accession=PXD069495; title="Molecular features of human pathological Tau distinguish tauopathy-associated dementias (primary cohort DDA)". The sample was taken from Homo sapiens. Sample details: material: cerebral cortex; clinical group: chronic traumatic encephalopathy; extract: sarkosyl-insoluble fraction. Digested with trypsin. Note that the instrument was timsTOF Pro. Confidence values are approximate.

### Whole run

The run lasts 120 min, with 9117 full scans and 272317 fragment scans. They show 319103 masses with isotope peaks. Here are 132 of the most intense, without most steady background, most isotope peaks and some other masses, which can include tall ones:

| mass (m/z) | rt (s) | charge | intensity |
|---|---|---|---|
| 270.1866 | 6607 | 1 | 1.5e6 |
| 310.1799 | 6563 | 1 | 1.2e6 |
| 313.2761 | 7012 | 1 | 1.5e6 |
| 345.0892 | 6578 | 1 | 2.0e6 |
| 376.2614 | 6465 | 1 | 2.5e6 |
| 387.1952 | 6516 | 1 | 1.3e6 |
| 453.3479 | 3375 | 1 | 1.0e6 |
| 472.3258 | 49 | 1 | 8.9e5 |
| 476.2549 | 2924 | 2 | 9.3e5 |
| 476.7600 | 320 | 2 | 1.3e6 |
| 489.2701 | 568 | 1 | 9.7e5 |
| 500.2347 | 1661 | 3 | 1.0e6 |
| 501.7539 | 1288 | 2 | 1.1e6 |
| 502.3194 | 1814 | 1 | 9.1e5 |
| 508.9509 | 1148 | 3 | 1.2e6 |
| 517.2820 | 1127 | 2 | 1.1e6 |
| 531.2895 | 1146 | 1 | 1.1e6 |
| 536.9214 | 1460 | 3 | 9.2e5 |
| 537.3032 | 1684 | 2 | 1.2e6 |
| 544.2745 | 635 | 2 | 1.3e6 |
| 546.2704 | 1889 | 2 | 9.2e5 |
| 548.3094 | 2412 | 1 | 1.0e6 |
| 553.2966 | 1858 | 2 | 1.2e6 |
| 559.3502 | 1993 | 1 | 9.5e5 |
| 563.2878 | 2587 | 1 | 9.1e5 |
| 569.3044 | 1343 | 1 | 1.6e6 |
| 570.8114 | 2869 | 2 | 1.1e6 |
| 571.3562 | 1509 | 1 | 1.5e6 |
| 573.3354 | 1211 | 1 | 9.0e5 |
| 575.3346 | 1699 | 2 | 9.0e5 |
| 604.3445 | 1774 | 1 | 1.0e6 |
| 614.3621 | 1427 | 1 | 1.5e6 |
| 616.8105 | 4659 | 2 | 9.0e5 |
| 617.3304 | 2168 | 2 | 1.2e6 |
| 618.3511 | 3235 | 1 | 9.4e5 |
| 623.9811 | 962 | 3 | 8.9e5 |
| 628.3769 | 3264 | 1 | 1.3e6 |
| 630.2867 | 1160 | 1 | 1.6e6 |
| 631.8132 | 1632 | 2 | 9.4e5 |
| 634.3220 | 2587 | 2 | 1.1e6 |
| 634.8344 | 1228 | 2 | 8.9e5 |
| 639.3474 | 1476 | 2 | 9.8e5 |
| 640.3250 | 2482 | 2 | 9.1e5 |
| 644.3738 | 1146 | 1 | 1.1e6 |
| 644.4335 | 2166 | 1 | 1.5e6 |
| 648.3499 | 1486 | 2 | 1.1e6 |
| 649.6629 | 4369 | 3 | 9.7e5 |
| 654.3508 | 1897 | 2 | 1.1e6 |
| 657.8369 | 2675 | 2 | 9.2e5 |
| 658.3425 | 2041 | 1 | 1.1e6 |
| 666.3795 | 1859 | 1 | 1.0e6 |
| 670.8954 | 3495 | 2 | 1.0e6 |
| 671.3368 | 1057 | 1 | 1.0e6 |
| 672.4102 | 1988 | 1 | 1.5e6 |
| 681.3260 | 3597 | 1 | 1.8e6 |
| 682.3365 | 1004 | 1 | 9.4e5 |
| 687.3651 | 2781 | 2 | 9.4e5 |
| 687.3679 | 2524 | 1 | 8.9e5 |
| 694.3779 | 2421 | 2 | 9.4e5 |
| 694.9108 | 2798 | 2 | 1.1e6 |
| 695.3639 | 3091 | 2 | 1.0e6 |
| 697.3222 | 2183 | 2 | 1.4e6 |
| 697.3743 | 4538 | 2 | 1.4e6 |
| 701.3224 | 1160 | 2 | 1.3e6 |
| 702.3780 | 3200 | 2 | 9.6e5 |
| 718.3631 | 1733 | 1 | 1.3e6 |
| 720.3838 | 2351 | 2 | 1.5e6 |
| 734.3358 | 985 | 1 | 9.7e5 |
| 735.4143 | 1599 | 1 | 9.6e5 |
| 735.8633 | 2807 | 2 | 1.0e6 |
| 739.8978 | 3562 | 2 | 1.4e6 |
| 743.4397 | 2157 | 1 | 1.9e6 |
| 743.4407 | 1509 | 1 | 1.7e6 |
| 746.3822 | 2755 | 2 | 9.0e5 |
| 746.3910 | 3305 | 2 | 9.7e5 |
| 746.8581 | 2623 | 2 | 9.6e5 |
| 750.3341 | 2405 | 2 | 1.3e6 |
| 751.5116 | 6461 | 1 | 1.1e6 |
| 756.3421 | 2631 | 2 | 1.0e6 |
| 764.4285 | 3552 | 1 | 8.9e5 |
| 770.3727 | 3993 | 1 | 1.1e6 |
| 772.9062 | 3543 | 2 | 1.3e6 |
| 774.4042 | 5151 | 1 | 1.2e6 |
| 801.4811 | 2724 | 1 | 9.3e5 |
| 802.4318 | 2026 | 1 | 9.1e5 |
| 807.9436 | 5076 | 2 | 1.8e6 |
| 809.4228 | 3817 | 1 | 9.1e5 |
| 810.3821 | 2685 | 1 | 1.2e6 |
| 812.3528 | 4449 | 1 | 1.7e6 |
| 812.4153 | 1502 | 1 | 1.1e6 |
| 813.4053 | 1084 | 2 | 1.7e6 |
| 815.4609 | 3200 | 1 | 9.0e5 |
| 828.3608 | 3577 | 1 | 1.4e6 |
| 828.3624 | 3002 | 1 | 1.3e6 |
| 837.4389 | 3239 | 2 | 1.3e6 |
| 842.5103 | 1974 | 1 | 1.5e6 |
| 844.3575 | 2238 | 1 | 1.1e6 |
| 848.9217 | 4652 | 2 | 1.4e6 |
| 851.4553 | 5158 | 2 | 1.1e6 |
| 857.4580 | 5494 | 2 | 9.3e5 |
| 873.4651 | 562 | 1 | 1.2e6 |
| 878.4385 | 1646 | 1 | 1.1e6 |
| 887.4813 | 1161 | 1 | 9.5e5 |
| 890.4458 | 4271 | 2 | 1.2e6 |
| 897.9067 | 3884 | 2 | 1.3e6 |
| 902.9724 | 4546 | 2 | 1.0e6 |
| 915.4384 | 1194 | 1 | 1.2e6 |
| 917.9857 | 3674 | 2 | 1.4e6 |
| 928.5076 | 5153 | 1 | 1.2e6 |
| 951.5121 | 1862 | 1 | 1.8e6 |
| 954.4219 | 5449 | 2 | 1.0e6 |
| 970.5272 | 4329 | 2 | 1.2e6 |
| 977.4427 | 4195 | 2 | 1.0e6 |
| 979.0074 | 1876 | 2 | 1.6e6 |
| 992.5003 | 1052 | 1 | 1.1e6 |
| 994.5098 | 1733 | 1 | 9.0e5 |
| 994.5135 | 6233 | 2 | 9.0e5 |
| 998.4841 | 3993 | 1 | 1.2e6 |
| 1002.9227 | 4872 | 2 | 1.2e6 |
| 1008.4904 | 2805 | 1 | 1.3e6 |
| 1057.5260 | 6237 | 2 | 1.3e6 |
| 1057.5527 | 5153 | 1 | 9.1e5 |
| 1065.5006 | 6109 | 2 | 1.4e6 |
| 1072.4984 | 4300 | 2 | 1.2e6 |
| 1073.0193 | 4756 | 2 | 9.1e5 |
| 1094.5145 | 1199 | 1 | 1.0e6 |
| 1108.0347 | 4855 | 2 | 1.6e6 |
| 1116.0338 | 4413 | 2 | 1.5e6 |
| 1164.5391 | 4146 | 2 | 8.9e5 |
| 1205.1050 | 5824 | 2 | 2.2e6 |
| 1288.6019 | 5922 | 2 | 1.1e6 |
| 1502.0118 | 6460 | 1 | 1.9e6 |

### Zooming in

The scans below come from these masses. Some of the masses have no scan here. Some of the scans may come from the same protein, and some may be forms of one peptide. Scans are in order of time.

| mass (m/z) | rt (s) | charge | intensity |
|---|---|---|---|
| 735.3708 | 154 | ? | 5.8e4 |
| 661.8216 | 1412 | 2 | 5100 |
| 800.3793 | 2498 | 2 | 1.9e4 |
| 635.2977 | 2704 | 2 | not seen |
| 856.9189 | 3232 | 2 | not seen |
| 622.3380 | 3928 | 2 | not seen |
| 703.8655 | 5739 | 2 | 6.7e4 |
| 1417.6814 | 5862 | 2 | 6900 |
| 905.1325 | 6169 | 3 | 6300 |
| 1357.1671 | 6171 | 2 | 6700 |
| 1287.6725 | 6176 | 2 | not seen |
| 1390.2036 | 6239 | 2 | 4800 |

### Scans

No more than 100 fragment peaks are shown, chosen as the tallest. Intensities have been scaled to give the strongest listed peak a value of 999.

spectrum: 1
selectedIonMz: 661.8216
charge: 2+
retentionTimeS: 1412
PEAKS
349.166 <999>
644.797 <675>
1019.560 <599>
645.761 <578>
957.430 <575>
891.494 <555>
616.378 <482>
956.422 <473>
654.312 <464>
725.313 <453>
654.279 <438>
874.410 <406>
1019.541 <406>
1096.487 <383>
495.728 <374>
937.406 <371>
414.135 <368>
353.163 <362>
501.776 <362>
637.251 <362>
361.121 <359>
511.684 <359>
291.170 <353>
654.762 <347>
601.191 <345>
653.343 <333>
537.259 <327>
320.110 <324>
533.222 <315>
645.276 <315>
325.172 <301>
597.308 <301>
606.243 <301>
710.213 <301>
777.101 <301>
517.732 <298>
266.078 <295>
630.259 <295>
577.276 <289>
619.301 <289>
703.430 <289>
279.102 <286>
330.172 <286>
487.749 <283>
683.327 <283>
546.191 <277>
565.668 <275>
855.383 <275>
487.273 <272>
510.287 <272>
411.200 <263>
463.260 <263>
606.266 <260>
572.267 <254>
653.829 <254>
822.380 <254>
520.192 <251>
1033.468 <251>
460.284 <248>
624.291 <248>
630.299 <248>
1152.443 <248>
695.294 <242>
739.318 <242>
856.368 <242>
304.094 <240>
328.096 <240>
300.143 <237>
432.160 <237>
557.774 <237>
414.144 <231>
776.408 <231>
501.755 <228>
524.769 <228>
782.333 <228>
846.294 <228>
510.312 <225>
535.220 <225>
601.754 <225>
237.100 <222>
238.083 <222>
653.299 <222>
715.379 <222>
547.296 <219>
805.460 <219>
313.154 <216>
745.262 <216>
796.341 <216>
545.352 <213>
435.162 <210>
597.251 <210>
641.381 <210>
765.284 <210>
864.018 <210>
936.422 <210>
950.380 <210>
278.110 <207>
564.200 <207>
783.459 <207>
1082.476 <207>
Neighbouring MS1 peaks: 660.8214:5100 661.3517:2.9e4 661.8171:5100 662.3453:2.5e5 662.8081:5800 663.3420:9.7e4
Candidates: none found

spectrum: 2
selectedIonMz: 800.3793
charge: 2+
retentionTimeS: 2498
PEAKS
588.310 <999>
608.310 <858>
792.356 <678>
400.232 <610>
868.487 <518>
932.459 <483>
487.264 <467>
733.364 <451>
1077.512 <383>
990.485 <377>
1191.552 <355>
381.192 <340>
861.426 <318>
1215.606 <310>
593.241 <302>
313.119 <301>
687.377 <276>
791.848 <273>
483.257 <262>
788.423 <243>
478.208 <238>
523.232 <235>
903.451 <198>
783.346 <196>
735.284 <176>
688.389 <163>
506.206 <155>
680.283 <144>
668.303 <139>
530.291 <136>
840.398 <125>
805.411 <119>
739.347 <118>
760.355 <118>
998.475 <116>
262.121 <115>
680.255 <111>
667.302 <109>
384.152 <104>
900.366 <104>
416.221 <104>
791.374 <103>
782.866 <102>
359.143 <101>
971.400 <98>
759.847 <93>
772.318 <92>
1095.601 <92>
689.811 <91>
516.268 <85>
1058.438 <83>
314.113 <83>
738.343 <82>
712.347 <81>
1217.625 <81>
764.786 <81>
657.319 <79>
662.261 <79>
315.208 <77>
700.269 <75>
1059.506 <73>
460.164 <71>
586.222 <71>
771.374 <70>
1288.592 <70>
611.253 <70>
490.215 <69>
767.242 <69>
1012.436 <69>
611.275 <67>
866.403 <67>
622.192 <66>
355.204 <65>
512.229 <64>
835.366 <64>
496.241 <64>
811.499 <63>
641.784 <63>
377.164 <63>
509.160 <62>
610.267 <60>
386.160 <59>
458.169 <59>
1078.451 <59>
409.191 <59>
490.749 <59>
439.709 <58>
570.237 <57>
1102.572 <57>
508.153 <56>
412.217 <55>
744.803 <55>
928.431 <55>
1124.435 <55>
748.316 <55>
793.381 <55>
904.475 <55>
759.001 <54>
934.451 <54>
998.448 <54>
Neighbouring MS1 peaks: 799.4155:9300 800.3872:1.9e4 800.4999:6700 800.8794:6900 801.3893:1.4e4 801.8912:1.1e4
Candidates:
1. FGGFNSSDTVTSPQR (99%)
From: Proto-oncogene tyrosine-protein kinase Src (SRC, P12931)
Annotation:
m/z 262.121: b3
m/z 381.192: a4
m/z 400.232: y3
m/z 409.191: b4
m/z 487.264: y4
m/z 506.206: b5-NH3
m/z 523.232: b5
m/z 588.310: y5
m/z 593.241: b6-NH3
m/z 610.267: b6
m/z 680.255: b7-NH3
m/z 687.377: y6
m/z 689.811: y13-NH3++
m/z 788.423: y7
m/z 791.374: precursor-H2O++
m/z 791.848: precursor-NH3++
m/z 903.451: y8
m/z 990.485: y9
m/z 1012.436: b10
m/z 1059.506: y10-H2O
m/z 1077.512: y10
m/z 1191.552: y11

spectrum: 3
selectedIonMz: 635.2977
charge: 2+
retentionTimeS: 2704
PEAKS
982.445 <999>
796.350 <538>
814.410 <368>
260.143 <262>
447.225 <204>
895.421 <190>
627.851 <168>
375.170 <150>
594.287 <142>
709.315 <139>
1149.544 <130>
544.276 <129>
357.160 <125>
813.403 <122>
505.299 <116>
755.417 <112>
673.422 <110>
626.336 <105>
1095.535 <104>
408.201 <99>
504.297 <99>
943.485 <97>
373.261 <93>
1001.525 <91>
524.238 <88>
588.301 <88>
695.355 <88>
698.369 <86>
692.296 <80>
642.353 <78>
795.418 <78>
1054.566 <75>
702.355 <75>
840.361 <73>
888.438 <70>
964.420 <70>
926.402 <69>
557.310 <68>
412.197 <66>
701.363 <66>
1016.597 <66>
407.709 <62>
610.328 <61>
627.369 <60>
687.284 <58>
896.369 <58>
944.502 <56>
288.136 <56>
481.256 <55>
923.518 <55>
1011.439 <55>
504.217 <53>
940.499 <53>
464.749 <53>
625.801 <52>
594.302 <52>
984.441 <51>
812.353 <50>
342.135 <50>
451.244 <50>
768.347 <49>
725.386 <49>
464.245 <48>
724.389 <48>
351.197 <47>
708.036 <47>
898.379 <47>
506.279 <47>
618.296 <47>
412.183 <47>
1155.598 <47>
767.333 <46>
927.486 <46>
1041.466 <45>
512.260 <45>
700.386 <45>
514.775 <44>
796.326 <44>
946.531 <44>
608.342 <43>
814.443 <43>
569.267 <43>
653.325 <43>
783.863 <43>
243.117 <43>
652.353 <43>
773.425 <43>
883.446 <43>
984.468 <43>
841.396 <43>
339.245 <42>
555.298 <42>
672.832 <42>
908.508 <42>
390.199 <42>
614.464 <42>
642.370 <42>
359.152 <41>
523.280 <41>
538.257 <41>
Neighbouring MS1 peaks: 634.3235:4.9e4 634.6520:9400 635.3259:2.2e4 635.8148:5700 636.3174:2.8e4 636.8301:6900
Candidates:
1. C[+71.0371]LSVSDFDNAK (99%)
From: Proto-oncogene tyrosine-protein kinase Src (SRC, P12931)
Annotation:
m/z 260.143: a2
m/z 288.136: b2
m/z 357.160: b3-H2O
m/z 375.170: b3
m/z 447.225: y4
m/z 594.287: y5
m/z 692.296: y6-NH3
m/z 709.315: y6
m/z 796.350: y7
m/z 895.421: y8
m/z 964.420: y9-H2O
m/z 982.445: y9
m/z 1095.535: y10

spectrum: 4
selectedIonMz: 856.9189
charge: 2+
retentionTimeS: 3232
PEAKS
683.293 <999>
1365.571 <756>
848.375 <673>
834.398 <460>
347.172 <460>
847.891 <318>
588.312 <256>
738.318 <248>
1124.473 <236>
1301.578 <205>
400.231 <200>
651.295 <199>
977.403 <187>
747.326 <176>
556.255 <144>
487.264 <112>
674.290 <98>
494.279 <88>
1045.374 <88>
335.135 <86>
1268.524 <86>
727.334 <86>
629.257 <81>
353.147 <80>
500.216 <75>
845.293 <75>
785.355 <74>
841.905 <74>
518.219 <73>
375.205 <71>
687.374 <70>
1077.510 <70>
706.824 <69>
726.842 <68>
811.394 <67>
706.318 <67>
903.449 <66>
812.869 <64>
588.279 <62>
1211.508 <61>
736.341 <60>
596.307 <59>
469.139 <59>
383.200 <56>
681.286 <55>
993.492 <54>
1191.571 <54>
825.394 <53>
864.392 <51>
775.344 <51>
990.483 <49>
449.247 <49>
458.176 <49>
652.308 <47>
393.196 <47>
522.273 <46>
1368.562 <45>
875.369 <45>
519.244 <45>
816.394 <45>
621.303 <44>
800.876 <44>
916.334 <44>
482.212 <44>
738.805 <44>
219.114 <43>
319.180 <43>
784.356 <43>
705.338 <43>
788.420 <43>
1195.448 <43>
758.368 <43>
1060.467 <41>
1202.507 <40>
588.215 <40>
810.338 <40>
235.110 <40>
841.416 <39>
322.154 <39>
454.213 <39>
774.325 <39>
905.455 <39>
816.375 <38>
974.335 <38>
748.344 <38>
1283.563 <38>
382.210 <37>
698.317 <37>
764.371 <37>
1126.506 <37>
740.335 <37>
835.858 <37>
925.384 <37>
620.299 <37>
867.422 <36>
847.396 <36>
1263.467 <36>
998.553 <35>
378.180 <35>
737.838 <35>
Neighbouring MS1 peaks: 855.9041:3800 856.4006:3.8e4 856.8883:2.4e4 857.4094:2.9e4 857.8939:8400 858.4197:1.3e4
Compared with scan 2, the neutral mass is about 113.08 Da heavier. The peaks in common include scan 2's y4, y5, y6, y7, y8, y9, y10 and y11. Shifted by that mass: scan 2's b3 to 375.205 (b4 here), b4 to 522.273 (b5 here).
Candidates:
1. LFGGFNSSDTVTSPQR (90%)
From: Proto-oncogene tyrosine-protein kinase Src (SRC, P12931)
Annotation:
m/z 375.205: b4
m/z 383.200: y3-NH3
m/z 400.231: y3
m/z 487.264: y4
m/z 494.279: a5
m/z 522.273: b5
m/z 588.312: y5
m/z 687.374: y6
m/z 698.317: y13++
m/z 705.338: b7-H2O
m/z 706.318: b7-NH3
m/z 726.842: y14++
m/z 788.420: y7
m/z 903.449: y8
m/z 990.483: y9
m/z 1077.510: y10
m/z 1191.571: y11
Probable co-eluting peptide: FAQPGSFEYEYAM[+15.9949]R (2+, m/z 856.38): b2 219.114, y2 322.154, b3 347.172, y4 556.255, b6 588.279, b8 864.392, y7 977.403, y8 1124.473, y9 1211.508, y10 1268.524

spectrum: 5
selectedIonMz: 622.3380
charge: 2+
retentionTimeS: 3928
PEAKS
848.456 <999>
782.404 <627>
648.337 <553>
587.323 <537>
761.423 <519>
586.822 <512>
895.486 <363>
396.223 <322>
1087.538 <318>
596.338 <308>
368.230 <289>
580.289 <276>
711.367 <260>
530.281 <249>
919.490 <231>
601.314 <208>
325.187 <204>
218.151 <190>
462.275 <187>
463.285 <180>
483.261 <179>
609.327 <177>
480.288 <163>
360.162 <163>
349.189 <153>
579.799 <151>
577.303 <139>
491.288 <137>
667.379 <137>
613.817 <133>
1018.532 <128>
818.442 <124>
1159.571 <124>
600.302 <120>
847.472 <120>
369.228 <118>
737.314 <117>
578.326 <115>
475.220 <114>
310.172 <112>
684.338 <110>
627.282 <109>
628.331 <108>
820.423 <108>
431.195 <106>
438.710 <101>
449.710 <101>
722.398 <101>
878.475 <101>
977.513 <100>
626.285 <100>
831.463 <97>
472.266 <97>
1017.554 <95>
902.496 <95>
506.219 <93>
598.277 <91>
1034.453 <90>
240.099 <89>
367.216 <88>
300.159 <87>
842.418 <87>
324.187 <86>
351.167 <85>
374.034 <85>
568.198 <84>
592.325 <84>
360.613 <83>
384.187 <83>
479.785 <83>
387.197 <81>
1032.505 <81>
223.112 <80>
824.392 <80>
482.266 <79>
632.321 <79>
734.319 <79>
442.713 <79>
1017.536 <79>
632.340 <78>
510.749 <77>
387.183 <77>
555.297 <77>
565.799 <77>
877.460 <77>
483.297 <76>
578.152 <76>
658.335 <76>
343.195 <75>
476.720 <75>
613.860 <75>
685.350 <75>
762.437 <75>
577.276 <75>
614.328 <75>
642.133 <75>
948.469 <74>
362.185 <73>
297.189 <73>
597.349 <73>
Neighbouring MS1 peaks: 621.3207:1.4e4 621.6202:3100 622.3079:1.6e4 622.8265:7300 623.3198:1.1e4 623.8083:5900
Candidates:
1. AIT[-18.0106]GASLADIMAK (85%)
2. something unlisted (15%)
From: Large ribosomal subunit protein eL24 (RPL24, P83731)
Annotation:
m/z 218.151: y2
m/z 325.187: b4
m/z 343.195: internal ASLA
m/z 349.189: y3
m/z 360.162: internal DIM
m/z 368.230: a5
m/z 396.223: b5
m/z 431.195: internal ADIM
m/z 462.275: y4
m/z 483.261: b6
m/z 530.281: y11++
m/z 577.303: y5
m/z 578.326: b7-H2O
m/z 586.822: y12++
m/z 587.323: y12++ isotope
m/z 596.338: b7
m/z 613.817: precursor-NH3++
m/z 648.337: y6
m/z 667.379: b8
m/z 761.423: y7
m/z 782.404: b9
m/z 848.456: y8
m/z 895.486: b10
m/z 919.490: y9

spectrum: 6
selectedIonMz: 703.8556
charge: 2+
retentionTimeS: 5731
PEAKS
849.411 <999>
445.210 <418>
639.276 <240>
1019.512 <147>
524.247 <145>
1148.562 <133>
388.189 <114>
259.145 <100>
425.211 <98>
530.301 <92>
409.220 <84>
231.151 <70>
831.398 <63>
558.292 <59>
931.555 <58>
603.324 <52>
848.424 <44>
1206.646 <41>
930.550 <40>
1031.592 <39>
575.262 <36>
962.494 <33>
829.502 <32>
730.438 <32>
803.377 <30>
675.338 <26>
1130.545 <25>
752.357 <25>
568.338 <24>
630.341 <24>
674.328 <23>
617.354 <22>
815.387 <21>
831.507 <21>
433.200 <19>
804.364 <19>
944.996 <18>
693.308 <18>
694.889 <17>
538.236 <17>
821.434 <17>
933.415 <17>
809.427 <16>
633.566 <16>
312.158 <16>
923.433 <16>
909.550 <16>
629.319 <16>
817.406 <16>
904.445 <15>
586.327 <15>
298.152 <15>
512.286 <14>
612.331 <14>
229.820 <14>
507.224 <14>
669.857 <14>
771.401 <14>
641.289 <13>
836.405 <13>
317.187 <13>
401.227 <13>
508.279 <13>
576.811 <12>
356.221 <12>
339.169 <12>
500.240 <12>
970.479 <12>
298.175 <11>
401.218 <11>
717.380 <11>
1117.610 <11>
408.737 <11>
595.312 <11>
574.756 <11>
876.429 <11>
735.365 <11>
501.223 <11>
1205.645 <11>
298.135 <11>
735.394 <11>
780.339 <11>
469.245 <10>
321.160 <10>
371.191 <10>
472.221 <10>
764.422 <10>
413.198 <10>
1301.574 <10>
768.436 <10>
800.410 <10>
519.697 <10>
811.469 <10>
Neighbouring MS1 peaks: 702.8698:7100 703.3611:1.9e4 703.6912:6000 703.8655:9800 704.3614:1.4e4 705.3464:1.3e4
Candidates: not identified

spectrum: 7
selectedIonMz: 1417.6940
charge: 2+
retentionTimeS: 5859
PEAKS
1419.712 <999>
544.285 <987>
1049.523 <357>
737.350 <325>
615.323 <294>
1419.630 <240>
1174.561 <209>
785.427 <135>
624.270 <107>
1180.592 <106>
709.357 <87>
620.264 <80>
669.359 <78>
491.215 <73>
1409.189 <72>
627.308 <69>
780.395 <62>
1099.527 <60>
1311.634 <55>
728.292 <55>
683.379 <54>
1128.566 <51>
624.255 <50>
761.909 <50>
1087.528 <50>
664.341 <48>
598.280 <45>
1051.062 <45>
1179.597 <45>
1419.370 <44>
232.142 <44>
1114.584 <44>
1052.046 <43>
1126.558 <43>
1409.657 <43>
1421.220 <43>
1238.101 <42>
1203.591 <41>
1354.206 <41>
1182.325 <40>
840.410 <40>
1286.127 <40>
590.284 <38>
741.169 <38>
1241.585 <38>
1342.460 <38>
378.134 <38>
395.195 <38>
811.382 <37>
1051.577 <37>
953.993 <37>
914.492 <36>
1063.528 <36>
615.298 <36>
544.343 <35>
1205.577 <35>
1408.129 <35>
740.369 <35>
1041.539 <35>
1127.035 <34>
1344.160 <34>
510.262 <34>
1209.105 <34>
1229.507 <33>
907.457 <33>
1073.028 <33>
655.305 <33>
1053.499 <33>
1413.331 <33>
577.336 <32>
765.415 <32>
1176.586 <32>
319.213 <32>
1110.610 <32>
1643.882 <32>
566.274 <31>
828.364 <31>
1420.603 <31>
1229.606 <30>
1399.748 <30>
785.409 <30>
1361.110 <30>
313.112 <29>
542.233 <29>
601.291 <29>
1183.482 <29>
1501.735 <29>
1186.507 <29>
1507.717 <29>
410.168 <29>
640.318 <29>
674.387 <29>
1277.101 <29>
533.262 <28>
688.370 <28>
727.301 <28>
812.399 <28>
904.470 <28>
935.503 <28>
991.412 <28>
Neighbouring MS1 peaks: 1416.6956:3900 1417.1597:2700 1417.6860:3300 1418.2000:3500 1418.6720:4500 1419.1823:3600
Candidates:
1. DVFDFIPGSDQLNVISC[+71.0371]QGLAPSQGR (90%)
From: Collagen alpha-1(VI) chain (COL6A1, P12109)
Annotation:
m/z 232.142: y2
m/z 544.285: y5
m/z 598.280: internal PGSDQL
m/z 615.323: y6
m/z 624.270: b5
m/z 709.357: a6
m/z 737.350: b6
m/z 785.427: y8
m/z 1049.523: y20++
m/z 1087.528: y10
m/z 1174.561: y11
m/z 1179.597: y22++
m/z 1409.189: precursor-NH3++

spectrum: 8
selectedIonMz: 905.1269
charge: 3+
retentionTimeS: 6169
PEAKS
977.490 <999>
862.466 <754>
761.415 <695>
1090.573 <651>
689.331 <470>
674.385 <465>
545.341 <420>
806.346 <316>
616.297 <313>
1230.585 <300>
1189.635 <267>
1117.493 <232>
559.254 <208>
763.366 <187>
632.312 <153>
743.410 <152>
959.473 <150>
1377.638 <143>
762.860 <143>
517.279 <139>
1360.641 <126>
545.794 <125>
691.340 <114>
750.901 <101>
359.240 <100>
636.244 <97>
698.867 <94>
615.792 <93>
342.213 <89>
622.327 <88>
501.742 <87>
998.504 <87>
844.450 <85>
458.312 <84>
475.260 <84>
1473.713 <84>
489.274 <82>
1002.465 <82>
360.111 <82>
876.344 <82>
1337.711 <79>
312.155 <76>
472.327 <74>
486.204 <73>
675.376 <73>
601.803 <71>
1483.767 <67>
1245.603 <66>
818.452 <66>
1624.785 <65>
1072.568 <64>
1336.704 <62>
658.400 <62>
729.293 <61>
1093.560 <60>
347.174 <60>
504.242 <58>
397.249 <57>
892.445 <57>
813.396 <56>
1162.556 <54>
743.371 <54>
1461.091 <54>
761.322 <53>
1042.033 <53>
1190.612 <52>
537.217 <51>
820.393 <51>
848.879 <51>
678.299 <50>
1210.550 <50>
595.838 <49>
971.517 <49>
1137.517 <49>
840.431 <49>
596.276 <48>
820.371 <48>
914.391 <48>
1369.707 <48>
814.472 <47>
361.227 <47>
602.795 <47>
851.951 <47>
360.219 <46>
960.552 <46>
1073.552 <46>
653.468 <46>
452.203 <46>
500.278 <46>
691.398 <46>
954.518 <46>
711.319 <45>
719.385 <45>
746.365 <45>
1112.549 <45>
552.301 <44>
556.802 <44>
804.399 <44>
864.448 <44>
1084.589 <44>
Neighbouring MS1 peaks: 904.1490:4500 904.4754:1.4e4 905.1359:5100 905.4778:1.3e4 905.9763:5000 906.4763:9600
Candidates:
1. AVAFQDC[+71.0371]PVDLFFVLDTSESVALR (99%)
From: Collagen alpha-1(VI) chain (COL6A1, P12109)
Annotation:
m/z 312.155: internal PVD
m/z 342.213: y3-NH3
m/z 347.174: internal AFQ
m/z 359.240: y3
m/z 458.312: y4
m/z 486.204: internal DC[+71.0371]PV
m/z 517.279: b5
m/z 545.341: y5
m/z 545.794: y10++
m/z 632.312: b6
m/z 674.385: y6
m/z 743.410: y7-H2O
m/z 761.415: y7
m/z 806.346: b7
m/z 844.450: y8-H2O
m/z 862.466: y8
m/z 954.518: y17++
m/z 959.473: y9-H2O
m/z 977.490: y9
m/z 1002.465: b9
m/z 1072.568: y10-H2O
m/z 1073.552: y10-NH3
m/z 1090.573: y10
m/z 1117.493: b10
m/z 1189.635: y11
m/z 1230.585: b11
m/z 1336.704: y12
m/z 1337.711: y12 isotope
m/z 1360.641: b12-NH3
m/z 1377.638: b12
m/z 1483.767: y13

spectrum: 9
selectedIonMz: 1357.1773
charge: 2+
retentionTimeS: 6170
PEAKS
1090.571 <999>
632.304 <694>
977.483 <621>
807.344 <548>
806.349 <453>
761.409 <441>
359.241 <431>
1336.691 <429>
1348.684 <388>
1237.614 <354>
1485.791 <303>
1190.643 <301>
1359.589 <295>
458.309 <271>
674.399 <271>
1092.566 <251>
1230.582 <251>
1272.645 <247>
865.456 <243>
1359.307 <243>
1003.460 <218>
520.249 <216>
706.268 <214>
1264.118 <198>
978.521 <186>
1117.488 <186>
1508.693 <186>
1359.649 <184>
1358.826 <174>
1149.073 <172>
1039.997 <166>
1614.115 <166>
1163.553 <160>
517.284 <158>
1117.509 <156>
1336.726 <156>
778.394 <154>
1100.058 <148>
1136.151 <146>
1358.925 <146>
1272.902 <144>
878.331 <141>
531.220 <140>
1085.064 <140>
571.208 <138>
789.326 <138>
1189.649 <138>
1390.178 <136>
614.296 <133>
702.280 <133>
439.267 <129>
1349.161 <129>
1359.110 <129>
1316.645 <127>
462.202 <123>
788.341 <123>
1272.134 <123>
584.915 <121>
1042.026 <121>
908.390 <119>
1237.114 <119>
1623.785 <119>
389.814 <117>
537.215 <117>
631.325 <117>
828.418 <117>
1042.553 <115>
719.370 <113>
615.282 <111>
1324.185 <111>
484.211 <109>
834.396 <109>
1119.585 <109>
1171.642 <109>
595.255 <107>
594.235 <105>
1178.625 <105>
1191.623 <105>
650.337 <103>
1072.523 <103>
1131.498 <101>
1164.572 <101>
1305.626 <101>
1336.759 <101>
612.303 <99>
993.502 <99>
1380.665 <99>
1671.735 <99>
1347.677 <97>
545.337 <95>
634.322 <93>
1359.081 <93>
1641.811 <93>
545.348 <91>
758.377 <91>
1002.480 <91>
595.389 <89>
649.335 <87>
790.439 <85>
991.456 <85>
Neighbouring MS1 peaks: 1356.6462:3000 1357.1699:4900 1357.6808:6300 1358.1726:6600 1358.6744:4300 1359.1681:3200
The same neutral mass as scan 8, at another charge and at about the same time. Recurring here: that scan's y3, y4, y5, y7, y9, y10, y11 and y12.
Candidates:
1. AVAFQDC[+71.0371]PVDLFFVLDTSESVALR (99%)
From: Collagen alpha-1(VI) chain (COL6A1, P12109)
Annotation:
m/z 359.241: y3
m/z 458.309: y4
m/z 462.202: internal AFQD
m/z 517.284: b5
m/z 545.337: y5
m/z 614.296: b6-H2O
m/z 615.282: b6-NH3
m/z 632.304: b6
m/z 761.409: y7
m/z 788.341: b7-H2O
m/z 789.326: b7-NH3
m/z 806.349: b7
m/z 977.483: y9
m/z 1002.480: b9
m/z 1090.571: y10
m/z 1117.488: b10
m/z 1171.642: y11-H2O
m/z 1189.649: y11
m/z 1230.582: b11
m/z 1272.134: y22++
m/z 1272.645: y22++ isotope
m/z 1336.726: y12
m/z 1348.684: precursor-NH3++
m/z 1359.649: b12-H2O
m/z 1623.785: b14

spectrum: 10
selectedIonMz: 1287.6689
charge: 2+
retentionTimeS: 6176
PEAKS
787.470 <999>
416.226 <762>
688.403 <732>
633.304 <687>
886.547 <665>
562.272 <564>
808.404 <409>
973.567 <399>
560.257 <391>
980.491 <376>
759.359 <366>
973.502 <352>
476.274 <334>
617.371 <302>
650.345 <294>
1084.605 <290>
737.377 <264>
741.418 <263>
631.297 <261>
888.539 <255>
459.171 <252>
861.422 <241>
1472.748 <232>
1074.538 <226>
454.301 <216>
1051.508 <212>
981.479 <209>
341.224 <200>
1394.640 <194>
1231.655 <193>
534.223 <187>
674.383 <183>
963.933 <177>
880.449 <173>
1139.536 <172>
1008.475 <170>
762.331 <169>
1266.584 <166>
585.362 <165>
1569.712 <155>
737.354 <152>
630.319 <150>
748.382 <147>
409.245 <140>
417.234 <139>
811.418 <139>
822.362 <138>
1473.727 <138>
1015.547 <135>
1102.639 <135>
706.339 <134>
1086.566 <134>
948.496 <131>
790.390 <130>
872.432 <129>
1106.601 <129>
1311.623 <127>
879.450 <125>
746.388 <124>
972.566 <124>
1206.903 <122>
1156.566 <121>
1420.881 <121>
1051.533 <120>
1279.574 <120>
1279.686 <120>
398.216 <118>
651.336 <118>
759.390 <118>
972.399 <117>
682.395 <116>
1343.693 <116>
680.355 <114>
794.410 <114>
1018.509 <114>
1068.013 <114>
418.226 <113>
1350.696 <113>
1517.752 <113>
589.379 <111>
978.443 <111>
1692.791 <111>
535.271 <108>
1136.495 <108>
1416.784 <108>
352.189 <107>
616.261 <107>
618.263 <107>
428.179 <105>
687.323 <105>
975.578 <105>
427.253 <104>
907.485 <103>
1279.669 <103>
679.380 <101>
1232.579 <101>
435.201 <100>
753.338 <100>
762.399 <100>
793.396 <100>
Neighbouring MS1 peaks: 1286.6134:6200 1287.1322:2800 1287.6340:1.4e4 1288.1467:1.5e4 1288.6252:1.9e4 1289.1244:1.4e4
Candidates:
1. LVQLYAVVSEEPIYIVTEYMSK (90%)
From: Proto-oncogene tyrosine-protein kinase Src (SRC, P12931)
Annotation:
m/z 341.224: b3
m/z 454.301: b4
m/z 617.371: b5
m/z 688.403: b6
m/z 787.470: b7
m/z 886.547: b8
m/z 973.567: b9
m/z 1084.605: b10-H2O
m/z 1231.655: b11
m/z 1343.693: y11
m/z 1472.748: y12

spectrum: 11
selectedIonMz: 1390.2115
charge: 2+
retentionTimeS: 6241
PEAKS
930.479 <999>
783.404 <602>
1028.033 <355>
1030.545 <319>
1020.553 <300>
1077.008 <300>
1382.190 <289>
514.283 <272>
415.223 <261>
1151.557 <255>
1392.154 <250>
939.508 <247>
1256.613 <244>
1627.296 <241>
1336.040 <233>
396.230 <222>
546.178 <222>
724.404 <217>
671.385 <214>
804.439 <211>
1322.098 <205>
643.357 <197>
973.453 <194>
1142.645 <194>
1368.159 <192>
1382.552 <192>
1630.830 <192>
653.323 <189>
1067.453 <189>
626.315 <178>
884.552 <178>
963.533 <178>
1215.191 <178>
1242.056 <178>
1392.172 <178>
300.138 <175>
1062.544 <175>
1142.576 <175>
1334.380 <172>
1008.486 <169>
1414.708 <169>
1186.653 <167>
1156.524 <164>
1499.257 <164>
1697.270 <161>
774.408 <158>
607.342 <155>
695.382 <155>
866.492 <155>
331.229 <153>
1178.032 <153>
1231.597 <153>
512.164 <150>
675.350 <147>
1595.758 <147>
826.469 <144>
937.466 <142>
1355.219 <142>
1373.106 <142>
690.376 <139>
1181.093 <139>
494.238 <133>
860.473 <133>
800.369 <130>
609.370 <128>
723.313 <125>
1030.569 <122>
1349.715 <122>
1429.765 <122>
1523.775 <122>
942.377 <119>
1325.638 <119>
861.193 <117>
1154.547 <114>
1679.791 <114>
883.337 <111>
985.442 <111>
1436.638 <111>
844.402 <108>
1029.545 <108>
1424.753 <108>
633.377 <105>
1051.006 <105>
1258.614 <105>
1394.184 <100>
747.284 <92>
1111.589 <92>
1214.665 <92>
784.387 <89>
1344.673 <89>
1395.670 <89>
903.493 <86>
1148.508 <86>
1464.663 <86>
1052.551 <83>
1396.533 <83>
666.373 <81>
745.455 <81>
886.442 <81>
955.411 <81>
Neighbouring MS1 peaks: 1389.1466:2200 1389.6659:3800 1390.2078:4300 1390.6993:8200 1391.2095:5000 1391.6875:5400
Candidates:
1. C[+71.0371]GPIDLLFVLDSSESIGLQNFEIAK (90%)
From: Collagen alpha-1(VI) chain (COL6A1, P12109)
Annotation:
m/z 331.229: y3
m/z 607.342: y5
m/z 783.404: b7
m/z 930.479: b8
m/z 1029.545: b9
m/z 1142.645: b10
m/z 1344.673: b12

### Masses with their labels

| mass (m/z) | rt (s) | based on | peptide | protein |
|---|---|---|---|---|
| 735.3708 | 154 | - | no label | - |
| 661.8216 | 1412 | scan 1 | no label | - |
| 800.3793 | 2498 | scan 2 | FGGFNSSDTVTSPQR | SRC |
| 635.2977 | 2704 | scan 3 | C[+71.0371]LSVSDFDNAK | SRC |
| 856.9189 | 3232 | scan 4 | LFGGFNSSDTVTSPQR | SRC |
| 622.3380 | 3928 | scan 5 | AIT[-18.0106]GASLADIMAK | RPL24 |
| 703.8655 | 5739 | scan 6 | no label | - |
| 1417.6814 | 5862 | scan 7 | DVFDFIPGSDQLNVISC[+71.0371]QGLAPSQGR | COL6A1 |
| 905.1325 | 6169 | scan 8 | AVAFQDC[+71.0371]PVDLFFVLDTSESVALR | COL6A1 |
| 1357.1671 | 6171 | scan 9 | AVAFQDC[+71.0371]PVDLFFVLDTSESVALR | COL6A1 |
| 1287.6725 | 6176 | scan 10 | LVQLYAVVSEEPIYIVTEYMSK | SRC |
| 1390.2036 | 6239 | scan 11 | C[+71.0371]GPIDLLFVLDSSESIGLQNFEIAK | COL6A1 |

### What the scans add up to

- Scans 2, 3, 4 and 10: 4 peptides of Proto-oncogene tyrosine-protein kinase Src (SRC, P12931). These scans cover residues 63-78, 188-198 and 325-346 of its 536 residues.
- Scans 7, 8, 9 and 11: 3 peptides of Collagen alpha-1(VI) chain (COL6A1, P12109). These scans cover residues 28-51, 611-635 and 758-783 of its 1028 residues.